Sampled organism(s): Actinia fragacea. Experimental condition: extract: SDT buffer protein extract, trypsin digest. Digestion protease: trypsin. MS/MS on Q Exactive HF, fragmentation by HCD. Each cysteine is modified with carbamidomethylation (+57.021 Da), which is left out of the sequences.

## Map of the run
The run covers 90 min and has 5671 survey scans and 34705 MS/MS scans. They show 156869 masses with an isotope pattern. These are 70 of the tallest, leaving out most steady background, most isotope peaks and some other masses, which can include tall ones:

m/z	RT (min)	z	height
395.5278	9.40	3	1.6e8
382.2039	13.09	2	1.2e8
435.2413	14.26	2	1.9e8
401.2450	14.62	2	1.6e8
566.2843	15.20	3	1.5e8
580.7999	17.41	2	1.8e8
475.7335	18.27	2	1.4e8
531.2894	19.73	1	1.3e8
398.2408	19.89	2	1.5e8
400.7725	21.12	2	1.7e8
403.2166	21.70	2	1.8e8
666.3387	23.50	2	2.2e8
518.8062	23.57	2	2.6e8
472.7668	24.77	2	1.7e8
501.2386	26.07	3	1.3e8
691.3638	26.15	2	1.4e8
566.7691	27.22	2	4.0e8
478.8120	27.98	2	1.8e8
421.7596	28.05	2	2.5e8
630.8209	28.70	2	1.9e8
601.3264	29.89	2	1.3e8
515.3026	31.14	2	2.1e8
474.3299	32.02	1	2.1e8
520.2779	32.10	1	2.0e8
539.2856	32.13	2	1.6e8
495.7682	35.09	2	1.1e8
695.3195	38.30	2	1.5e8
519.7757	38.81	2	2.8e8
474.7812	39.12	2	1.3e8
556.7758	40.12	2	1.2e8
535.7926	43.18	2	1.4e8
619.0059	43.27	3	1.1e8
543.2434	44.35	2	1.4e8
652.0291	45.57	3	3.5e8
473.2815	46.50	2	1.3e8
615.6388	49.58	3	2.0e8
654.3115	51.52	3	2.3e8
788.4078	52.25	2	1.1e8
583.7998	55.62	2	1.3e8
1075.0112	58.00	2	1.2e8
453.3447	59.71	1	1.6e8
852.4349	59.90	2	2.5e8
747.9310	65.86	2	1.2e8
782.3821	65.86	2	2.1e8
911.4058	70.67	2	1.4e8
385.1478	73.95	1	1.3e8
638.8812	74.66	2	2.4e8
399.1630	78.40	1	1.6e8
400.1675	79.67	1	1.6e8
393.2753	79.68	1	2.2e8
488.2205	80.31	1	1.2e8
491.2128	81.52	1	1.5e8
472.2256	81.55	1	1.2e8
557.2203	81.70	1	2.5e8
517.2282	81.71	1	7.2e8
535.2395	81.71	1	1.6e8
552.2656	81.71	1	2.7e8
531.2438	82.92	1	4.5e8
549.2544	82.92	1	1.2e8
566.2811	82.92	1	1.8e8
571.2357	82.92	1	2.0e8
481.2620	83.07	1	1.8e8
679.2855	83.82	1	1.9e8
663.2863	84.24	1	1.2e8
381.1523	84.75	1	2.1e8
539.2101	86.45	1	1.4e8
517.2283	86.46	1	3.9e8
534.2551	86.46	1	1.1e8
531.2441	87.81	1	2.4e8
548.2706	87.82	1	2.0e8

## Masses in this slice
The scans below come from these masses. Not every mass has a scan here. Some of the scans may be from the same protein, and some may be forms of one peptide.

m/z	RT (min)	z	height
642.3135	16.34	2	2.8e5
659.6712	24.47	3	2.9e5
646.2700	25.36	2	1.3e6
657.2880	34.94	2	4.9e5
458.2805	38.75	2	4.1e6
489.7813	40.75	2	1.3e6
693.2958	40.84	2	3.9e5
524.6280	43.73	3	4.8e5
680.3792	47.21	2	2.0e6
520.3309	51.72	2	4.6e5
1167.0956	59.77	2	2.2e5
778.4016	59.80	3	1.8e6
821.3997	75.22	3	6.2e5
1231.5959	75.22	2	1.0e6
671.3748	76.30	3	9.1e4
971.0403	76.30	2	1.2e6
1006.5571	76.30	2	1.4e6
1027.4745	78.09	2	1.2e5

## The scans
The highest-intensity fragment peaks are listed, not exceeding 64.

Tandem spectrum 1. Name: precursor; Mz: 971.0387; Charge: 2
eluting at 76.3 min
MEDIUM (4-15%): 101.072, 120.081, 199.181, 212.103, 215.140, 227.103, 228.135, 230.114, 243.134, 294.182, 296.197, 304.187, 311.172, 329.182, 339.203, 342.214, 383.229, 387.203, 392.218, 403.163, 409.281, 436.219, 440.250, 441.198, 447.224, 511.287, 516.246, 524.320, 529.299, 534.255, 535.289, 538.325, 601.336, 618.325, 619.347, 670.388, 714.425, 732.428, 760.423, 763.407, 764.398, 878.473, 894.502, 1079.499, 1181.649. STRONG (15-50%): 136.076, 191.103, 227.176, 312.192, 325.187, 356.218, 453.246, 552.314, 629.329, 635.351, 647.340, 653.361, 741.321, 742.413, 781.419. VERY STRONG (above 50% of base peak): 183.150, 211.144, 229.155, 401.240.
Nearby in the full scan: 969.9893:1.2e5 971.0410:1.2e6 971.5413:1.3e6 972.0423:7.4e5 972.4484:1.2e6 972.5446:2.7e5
Assignments:
- y2, 191.103
- y3, 304.187
- y4, 401.240
- y5, 529.299
- y11, 1181.649
- b2, 227.176
- b3, 356.218
- b6, 647.340
- b7, 760.423
- y4-H2O, 383.229
- y5-H2O, 511.287
- b6-H2O, 629.329
- b7-H2O, 742.413
- a2, 199.181
- a6, 619.347
- a7, 732.428
- PIT-H2O internal, 294.182
- QVT-H2O internal, 311.172
- PIT internal, 312.192
- IPN internal, 325.187
- QVT internal, 329.182
- QPI internal, 339.203
- TQPI internal, 440.250
- LEFG internal, 447.224
- PNLQ internal, 453.246
- PNLQV internal, 552.314
- PNLQVT internal, 653.361
- imm(Q), 101.072
- imm(F), 120.081
Suggested sequence: ILEFGSIPNLQVTQPITA
Certainty: 90%

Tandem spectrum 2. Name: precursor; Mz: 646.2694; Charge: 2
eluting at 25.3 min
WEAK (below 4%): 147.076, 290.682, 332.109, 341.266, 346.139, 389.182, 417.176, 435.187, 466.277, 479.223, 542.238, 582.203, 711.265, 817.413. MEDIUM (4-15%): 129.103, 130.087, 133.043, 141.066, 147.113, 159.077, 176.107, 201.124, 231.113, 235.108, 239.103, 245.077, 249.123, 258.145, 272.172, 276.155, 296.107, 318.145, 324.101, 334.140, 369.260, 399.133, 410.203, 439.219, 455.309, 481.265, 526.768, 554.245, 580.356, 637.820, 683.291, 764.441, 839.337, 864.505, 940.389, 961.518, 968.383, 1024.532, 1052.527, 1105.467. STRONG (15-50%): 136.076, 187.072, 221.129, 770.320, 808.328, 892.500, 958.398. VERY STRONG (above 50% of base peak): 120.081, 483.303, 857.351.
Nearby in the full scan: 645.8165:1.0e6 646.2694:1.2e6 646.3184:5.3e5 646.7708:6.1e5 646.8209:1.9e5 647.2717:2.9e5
Assignments:
- y1, 147.113
- y2, 276.155
- y3, 439.219
- y4, 554.245
- y5, 683.291
- y6, 770.320
- y7, 857.351
- y8, 958.398
- y9, 1105.467
- b2, 187.072
- b3, 334.140
- b4, 435.187
- y1-H2O, 129.103
- y1-NH3, 130.087
- y2-H2O, 258.145
- y7-H2O, 839.337
- y8-H2O, 940.389
- b4-H2O, 417.176
- a2, 159.077
- FT-CO internal, 221.129
- FT-H2O internal, 231.113
- ED internal, 245.077
- FT internal, 249.123
- SED internal, 332.109
- imm(F), 120.081
- imm(Y), 136.076
Suggested sequence: ADFTSSEDYEK
Certainty: 99%

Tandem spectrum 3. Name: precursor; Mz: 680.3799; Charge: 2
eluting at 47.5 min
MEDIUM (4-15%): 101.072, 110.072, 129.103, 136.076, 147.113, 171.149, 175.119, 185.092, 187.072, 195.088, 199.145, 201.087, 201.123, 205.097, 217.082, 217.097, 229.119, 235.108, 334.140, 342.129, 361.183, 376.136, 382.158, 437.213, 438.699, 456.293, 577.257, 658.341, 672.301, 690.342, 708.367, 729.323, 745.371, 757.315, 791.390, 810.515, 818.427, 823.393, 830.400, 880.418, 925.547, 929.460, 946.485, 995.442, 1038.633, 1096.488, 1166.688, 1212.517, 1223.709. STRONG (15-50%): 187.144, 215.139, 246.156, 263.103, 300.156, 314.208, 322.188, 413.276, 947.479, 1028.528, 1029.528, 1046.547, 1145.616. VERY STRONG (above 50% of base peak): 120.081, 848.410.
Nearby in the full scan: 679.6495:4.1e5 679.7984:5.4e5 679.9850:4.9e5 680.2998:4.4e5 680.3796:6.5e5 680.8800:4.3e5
Assignments:
- y1, 175.119
- y2, 246.156
- y3, 361.183
- y5, 577.257
- y6, 690.342
- y7, 791.390
- y8, 848.410
- y9, 947.479
- y10, 1046.547
- y11, 1145.616
- b2, 215.139
- b3, 314.208
- b4, 413.276
- y8-H2O, 830.400
- y9-H2O, 929.460
- y10-NH3, 1029.528
- a2, 187.144
- VV-CO internal, 171.149
- DA internal, 187.072
- VV internal, 199.145
- TD internal, 217.082
Suggested sequence: TIVVVGTITDDAR
Certainty: 99%

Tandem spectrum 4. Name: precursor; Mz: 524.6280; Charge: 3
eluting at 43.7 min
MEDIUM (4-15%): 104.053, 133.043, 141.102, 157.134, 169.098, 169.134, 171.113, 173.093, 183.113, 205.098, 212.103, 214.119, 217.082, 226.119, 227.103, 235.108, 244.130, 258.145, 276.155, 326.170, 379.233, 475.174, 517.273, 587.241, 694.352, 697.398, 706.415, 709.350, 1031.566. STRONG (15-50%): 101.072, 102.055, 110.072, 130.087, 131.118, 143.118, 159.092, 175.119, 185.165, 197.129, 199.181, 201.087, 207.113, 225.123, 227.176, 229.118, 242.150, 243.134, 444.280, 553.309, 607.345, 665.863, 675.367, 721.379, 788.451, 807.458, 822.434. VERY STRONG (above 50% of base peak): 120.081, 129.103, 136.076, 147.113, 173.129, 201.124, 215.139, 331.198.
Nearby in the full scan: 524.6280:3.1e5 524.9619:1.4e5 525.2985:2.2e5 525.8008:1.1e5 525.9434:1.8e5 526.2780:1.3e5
Assignments:
- y1, 147.113
- y2, 276.155
- y6, 675.367
- y7, 788.451
- y9, 1031.566
- y12++, 665.863
- b2, 242.150
- y1-H2O, 129.103
- y1-NH3, 130.087
- y2-H2O, 258.145
- y13-NH3++, 721.379
- b2-NH3, 225.123
- imm(Q), 101.072
- imm(E), 102.055
Suggested sequence: LQAEVDKLSQALEK
Certainty: 90%

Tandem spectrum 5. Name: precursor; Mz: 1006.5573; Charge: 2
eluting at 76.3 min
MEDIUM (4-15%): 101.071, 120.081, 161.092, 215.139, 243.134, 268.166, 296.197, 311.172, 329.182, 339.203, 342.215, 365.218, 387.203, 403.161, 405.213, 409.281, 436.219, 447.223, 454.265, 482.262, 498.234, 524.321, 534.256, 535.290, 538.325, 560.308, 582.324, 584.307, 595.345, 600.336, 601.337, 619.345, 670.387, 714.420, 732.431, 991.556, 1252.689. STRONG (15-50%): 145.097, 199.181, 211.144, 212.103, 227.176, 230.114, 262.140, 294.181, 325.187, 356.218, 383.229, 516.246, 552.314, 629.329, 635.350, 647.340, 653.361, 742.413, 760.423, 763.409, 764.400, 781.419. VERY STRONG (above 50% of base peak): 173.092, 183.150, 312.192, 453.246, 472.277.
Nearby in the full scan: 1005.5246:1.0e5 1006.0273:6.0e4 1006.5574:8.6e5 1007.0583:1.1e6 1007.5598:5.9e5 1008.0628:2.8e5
Relative to scan 1, this peptide measures about 71.04 Da heavier. The two peak together, so the shorter may have broken off the longer in the ion source. Recurring here: scan 1's b2, b3, b6 and b7. Shifted by that mass: scan 1's y2 to 262.140 (y3 here), y4 to 472.277 (y5 here), y5 to 600.336 (y6 here), y11 to 1252.689 (y12 here).
Assignments:
- y2, 161.092
- y3, 262.140
- y5, 472.277
- y6, 600.336
- y12, 1252.689
- b2, 227.176
- b3, 356.218
- b5, 560.308
- b6, 647.340
- b7, 760.423
- y5-H2O, 454.265
- y6-H2O, 582.324
- b6-H2O, 629.329
- b7-H2O, 742.413
- a2, 199.181
- a6, 619.345
- a7, 732.431
- PIT-H2O internal, 294.181
- QVT-H2O internal, 311.172
- PIT internal, 312.192
- IPN internal, 325.187
- QVT internal, 329.182
- QPI internal, 339.203
- PITA internal, 383.229
- FGSI internal, 405.213
- LEFG internal, 447.223
- PNLQ internal, 453.246
- PNLQV internal, 552.314
- PNLQVT internal, 653.361
- imm(Q), 101.071
- imm(F), 120.081
Suggested sequence: ILEFGSIPNLQVTQPITAA
Certainty: 99%

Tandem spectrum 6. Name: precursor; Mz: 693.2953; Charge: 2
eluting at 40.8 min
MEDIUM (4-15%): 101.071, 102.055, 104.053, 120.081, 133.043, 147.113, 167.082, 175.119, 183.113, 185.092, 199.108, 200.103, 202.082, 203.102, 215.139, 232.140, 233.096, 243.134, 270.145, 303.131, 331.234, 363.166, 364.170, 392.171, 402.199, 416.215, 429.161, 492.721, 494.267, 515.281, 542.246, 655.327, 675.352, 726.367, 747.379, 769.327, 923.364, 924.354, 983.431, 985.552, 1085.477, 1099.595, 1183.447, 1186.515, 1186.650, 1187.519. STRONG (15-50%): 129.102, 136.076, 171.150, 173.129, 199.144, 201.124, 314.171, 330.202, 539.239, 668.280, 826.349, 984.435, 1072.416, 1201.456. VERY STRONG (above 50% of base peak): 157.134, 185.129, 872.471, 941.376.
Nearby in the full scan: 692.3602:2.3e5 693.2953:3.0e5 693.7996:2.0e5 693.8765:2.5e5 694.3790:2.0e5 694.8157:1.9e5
Assignments:
- y1, 175.119
- y2, 232.140
- y3, 392.171
- y4, 539.239
- y5, 668.280
- y6, 769.327
- y7, 826.349
- y8, 941.376
- y9, 1072.416
- y10, 1201.456
- b2, 185.129
- b3, 314.171
- y8-H2O, 923.364
- y8-NH3, 924.354
- y10-H2O, 1183.447
- a2, 157.134
- LE-CO internal, 215.139
- LE internal, 243.134
- imm(E), 102.055
- imm(M), 104.053
- imm(F), 120.081
- imm(C(cam)), 133.043
Suggested sequence: ALEMN(+0.98)GTEFCGR
Certainty: 99%

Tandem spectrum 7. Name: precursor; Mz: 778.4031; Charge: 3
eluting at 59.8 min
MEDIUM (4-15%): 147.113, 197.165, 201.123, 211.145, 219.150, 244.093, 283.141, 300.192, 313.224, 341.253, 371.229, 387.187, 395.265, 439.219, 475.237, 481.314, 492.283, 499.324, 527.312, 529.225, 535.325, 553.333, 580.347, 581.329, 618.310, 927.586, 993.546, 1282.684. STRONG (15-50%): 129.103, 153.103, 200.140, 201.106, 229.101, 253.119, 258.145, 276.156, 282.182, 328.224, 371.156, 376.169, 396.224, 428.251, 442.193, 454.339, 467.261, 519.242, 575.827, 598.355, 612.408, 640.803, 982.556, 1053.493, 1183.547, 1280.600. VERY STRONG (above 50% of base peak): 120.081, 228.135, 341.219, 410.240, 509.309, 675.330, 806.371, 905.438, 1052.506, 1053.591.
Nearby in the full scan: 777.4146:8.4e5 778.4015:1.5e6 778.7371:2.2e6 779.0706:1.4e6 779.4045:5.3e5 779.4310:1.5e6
Assignments:
- y1, 147.113
- y2, 276.156
- y4, 519.242
- y5, 618.310
- y6, 675.330
- y7, 806.371
- y8, 905.438
- y9, 1052.506
- y10, 1183.547
- y11, 1280.600
- y11++, 640.803
- b3, 341.253
- b4, 454.339
- b6, 612.408
- b10, 982.556
- b11, 1053.591
- b12++, 575.827
- y1-H2O, 129.103
- y2-H2O, 258.145
- y3-H2O, 387.187
- b2-NH3, 211.145
- PM-CO internal, 201.106
- IS internal, 201.123
- PM internal, 229.101
- NE internal, 244.093
- PSAD internal, 371.156
- PMF internal, 376.169
- PSADA internal, 442.193
- PMFV internal, 475.237
- imm(F), 120.081
Suggested sequence: KVIISAPSADAPMFVMGVNEEK
Certainty: 99%

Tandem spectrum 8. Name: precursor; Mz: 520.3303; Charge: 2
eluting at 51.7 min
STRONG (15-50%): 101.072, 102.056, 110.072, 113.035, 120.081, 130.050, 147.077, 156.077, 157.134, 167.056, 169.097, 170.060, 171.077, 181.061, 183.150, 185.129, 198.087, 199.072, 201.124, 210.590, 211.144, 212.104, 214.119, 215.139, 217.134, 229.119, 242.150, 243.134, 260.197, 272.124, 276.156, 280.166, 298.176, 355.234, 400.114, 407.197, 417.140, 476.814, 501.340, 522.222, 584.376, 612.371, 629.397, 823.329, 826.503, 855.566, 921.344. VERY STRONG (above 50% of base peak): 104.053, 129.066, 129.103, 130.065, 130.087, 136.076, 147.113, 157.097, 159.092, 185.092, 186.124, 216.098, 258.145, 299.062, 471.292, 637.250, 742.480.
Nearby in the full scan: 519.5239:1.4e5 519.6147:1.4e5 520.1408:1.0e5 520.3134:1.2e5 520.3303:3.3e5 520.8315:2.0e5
Assignments:
- y1, 147.113
- y2, 260.197
- y4, 501.340
- y5, 629.397
- y6, 742.480
- y7, 855.566
- y8++, 476.814
- b2, 185.092
- b3, 298.176
- y1-H2O, 129.103
- y1-NH3, 130.087
- y5-NH3, 612.371
- b3-H2O, 280.166
- a2, 157.097
- LLQ internal, 355.234
- imm(Q), 101.072
Suggested sequence: SPLLQLQLK
Certainty: 99%

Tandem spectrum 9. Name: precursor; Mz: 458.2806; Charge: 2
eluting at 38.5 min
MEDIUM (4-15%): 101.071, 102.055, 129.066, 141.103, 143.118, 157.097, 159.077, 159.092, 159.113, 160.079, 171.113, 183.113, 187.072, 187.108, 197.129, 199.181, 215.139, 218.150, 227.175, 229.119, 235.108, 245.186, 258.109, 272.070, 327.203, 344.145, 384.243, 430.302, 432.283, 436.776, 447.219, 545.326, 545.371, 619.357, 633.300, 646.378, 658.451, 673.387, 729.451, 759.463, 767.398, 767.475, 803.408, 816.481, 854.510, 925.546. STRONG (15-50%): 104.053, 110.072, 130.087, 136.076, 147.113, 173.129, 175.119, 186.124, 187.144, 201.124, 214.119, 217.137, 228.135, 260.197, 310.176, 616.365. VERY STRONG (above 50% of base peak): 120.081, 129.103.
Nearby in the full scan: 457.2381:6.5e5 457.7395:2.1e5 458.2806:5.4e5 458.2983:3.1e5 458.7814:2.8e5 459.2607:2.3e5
Assignments:
- y1, 147.113
- y2, 218.150
- y4, 432.283
- y5, 545.371
- y6, 658.451
- b2, 129.066
- b3, 258.109
- y1-H2O, 129.103
- y1-NH3, 130.087
- y2-NH3, 201.124
- a2, 101.071
- imm(E), 102.055
Suggested sequence: AGELLTLAK
Certainty: 90%

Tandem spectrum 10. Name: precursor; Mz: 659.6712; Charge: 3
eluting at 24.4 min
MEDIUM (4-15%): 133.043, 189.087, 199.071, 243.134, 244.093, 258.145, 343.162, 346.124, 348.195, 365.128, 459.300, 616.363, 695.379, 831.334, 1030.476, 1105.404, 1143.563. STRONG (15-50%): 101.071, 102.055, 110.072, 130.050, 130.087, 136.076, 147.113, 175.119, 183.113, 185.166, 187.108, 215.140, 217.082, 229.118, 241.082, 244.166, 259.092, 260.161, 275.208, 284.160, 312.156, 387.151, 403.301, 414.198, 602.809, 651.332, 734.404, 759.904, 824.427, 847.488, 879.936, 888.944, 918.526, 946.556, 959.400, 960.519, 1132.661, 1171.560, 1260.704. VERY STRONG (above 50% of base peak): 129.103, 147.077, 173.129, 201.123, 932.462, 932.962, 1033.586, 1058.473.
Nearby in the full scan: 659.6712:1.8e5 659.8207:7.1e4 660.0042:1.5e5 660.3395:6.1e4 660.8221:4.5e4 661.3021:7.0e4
Assignments: -
Suggested sequence: unassigned

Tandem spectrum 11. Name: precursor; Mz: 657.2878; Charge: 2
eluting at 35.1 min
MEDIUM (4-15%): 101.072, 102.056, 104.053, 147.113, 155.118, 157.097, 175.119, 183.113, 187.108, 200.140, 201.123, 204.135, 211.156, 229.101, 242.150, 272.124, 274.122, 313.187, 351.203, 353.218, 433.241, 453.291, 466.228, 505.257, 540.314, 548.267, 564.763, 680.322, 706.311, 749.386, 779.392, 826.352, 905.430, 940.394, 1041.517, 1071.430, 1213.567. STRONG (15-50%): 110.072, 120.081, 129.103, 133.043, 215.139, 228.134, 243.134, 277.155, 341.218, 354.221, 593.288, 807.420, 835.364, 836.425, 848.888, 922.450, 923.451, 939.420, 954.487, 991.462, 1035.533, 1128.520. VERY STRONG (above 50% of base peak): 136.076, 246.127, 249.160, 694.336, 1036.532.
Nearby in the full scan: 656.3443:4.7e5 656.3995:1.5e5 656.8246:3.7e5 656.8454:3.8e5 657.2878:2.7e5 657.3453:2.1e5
Assignments:
- y1, 175.119
- y7, 826.352
- y8, 940.394
- y9, 1071.430
- b2, 243.134
- a2, 215.139
- imm(E), 102.056
- imm(M), 104.053
- imm(F), 120.081
- imm(C(cam)), 133.043
Suggested sequence: LEMNGTEFCGR
Certainty: 70%

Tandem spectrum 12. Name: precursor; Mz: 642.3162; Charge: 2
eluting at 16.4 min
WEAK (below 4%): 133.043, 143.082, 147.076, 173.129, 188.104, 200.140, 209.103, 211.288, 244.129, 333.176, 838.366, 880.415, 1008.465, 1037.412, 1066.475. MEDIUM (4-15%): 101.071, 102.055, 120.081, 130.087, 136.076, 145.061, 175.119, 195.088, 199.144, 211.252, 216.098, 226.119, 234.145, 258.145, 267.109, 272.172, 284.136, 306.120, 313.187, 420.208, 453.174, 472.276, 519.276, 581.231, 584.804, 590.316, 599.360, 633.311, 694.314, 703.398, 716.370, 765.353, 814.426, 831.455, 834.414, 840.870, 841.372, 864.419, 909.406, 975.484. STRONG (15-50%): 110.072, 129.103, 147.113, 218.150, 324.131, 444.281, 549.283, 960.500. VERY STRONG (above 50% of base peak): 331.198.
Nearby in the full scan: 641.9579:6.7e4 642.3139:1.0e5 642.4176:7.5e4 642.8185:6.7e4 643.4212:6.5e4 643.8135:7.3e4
Assignments:
- y1, 147.113
- y2, 218.150
- y3, 333.176
- y4, 420.208
- y5, 519.276
- y6, 590.316
- y7, 703.398
- y8, 831.455
- y9, 960.500
- y10++, 549.283
- y11++, 584.804
- b3, 324.131
- b4, 453.174
- b5, 581.231
- b6, 694.314
- b7, 765.353
- b8, 864.419
- b10, 1066.475
- y1-H2O, 129.103
- y1-NH3, 130.087
- y2-H2O, 200.140
- y8-NH3, 814.426
- b3-H2O, 306.120
- p-H2O++, 633.311
- AH internal, 209.103
- AVS internal, 258.145
- HE internal, 267.109
- QLA internal, 313.187
- imm(Q), 101.071
- imm(E), 102.055
- imm(H), 110.072
Suggested sequence: DAHEQLAVSDAK
Certainty: 99%

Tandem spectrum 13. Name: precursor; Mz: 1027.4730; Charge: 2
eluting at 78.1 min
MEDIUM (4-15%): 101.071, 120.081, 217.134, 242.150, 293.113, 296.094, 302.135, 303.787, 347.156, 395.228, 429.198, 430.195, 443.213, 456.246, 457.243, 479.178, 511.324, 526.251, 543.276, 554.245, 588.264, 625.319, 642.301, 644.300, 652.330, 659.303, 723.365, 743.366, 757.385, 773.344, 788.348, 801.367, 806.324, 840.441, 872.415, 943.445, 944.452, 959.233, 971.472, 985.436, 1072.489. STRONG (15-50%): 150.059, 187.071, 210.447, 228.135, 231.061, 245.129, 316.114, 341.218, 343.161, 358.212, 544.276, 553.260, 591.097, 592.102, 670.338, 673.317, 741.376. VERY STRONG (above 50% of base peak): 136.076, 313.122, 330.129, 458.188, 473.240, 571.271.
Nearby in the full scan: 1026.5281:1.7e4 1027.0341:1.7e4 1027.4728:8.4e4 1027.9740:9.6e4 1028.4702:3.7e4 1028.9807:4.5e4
Assignments:
- y1, 150.059
- y2, 313.122
- y8, 985.436
- b2, 231.061
- b3, 330.129
- b4, 458.188
- b5, 571.271
- b6, 670.338
- b7, 741.376
- b8, 840.441
- b5-H2O, 553.260
- b5-NH3, 554.245
- b6-H2O, 652.330
- b7-H2O, 723.365
- a3, 302.135
- a4, 430.195
- a5, 543.276
- DA internal, 187.071
- PF-CO internal, 217.134
- VQ internal, 228.135
- QL internal, 242.150
- PF internal, 245.129
- EY internal, 293.113
- DAE internal, 316.114
- VQL internal, 341.218
- DVQ internal, 343.161
- PFL internal, 358.212
- LDAE internal, 429.198
- DVQL internal, 456.246
- DPFL internal, 473.240
- DAEY internal, 479.178
- PFLDA internal, 544.276
- PFLDAE internal, 673.317
- imm(Q), 101.071
- imm(F), 120.081
- imm(Y), 136.076
Suggested sequence: DDVQLVAVNDPFLDAEYM
Certainty: 99%

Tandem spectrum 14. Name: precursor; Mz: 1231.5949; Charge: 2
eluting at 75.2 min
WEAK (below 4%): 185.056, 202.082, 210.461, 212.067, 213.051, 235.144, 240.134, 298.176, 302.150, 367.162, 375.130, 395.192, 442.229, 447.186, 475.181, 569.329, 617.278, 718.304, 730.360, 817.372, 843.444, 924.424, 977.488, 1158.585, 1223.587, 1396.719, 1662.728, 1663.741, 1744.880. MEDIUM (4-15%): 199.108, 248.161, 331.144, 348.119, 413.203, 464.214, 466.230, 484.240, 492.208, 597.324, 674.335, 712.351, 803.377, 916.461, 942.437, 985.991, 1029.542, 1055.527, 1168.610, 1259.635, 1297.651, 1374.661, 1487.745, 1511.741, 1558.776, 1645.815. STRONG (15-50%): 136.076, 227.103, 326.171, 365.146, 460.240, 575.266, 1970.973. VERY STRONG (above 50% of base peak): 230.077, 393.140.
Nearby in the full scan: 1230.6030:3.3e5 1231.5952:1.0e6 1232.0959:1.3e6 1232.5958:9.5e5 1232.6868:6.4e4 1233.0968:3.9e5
Assignments:
- y2, 248.161
- y4, 460.240
- y5, 575.266
- y6, 674.335
- y7, 803.377
- y8, 916.461
- y9, 1029.542
- y10, 1158.585
- y11, 1259.635
- y12, 1374.661
- y13, 1487.745
- y14, 1558.776
- y15, 1645.815
- y16, 1744.880
- y18, 1970.973
- y18++, 985.991
- b2, 230.077
- b3, 393.140
- b4, 492.208
- b6, 718.304
- b7, 817.372
- y4-H2O, 442.229
- y18-NH3++, 977.488
- b2-H2O, 212.067
- b2-NH3, 213.051
- b3-H2O, 375.130
- b4-NH3, 475.181
- a2, 202.082
- a3, 365.146
- a4, 464.214
- PE-CO internal, 199.108
- PE internal, 227.103
- VPE internal, 326.171
- PEVS internal, 413.203
- PEVSA internal, 484.240
- PEVSAL internal, 597.324
- imm(Y), 136.076
Suggested sequence: DNYVPEVSALDTELIEVDPDTK
Certainty: 99%

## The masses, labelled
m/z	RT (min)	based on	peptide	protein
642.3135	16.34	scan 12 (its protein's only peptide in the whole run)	DAHEQLAVSDAK	Nucleolar protein 58 (A0A6P8HWL4) (rests on one peptide)
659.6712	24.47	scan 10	unknown	-
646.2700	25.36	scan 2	ADFTSSEDYEK	Serine/arginine-rich splicing factor 2 (A0A6P8I620)
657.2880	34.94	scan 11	LEMNGTEFCGR (uncertain)	Serine/arginine-rich splicing factor 2 (A0A6P8I620), if the peptide is right
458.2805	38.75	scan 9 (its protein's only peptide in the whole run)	AGELLTLAK	Nuclear pore complex protein Nup155 (A0A6P8IIY0) (rests on one peptide)
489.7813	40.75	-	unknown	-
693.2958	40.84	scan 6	ALEMN(+0.98)GTEFCGR	Serine/arginine-rich splicing factor 2 (A0A6P8I620)
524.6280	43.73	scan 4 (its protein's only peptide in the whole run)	LQAEVDKLSQALEK	non-specific serine/threonine protein kinase (A0A6P8I447) (rests on one peptide)
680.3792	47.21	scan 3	TIVVVGTITDDAR	60S ribosomal protein L18-like (A0A6P8IWZ8)
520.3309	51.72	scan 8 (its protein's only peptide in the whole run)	SPLLQLQLK	FERM domain-containing protein 8 (A0A6P8I7H7) (rests on one peptide)
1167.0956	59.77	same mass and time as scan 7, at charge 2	KVIISAPSADAPMFVMGVNEEK	Glyceraldehyde-3-phosphate dehydrogenase (A0A6P8I9T7)
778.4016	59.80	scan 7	KVIISAPSADAPMFVMGVNEEK	Glyceraldehyde-3-phosphate dehydrogenase (A0A6P8I9T7)
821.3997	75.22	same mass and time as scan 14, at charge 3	DNYVPEVSALDTELIEVDPDTK	Small ribosomal subunit protein eS17 (A0A6P8IRT2)
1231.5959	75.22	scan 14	DNYVPEVSALDTELIEVDPDTK	Small ribosomal subunit protein eS17 (A0A6P8IRT2)
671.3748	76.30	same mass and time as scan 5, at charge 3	ILEFGSIPNLQVTQPITAA	Small ribosomal subunit protein eS17 (A0A6P8IRT2)
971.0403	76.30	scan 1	ILEFGSIPNLQVTQPITA	Small ribosomal subunit protein eS17 (A0A6P8IRT2)
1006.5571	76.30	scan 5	ILEFGSIPNLQVTQPITAA	Small ribosomal subunit protein eS17 (A0A6P8IRT2)
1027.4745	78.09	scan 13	DDVQLVAVNDPFLDAEYM	Glyceraldehyde-3-phosphate dehydrogenase (A0A6P8I9T7)

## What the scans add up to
- Scans 1, 5 and 14: 3 peptides of Small ribosomal subunit protein eS17 (LOC116303643, A0A6P8IRT2, Actinia tenebrosa). These scans cover residues 82-103 and 108-126 of its 134 residues.
- Scans 2 and 6: 2 peptides of Serine/arginine-rich splicing factor 2 (LOC116296548, A0A6P8I620, Actinia tenebrosa). These scans cover residues 459-481 of its 655 residues. Scan 11 may belong here too.
- Scans 7 and 13: 2 peptides of Glyceraldehyde-3-phosphate dehydrogenase (LOC116300146, A0A6P8I9T7, Actinia tenebrosa). These scans cover residues 25-42 and 117-138 of its 335 residues.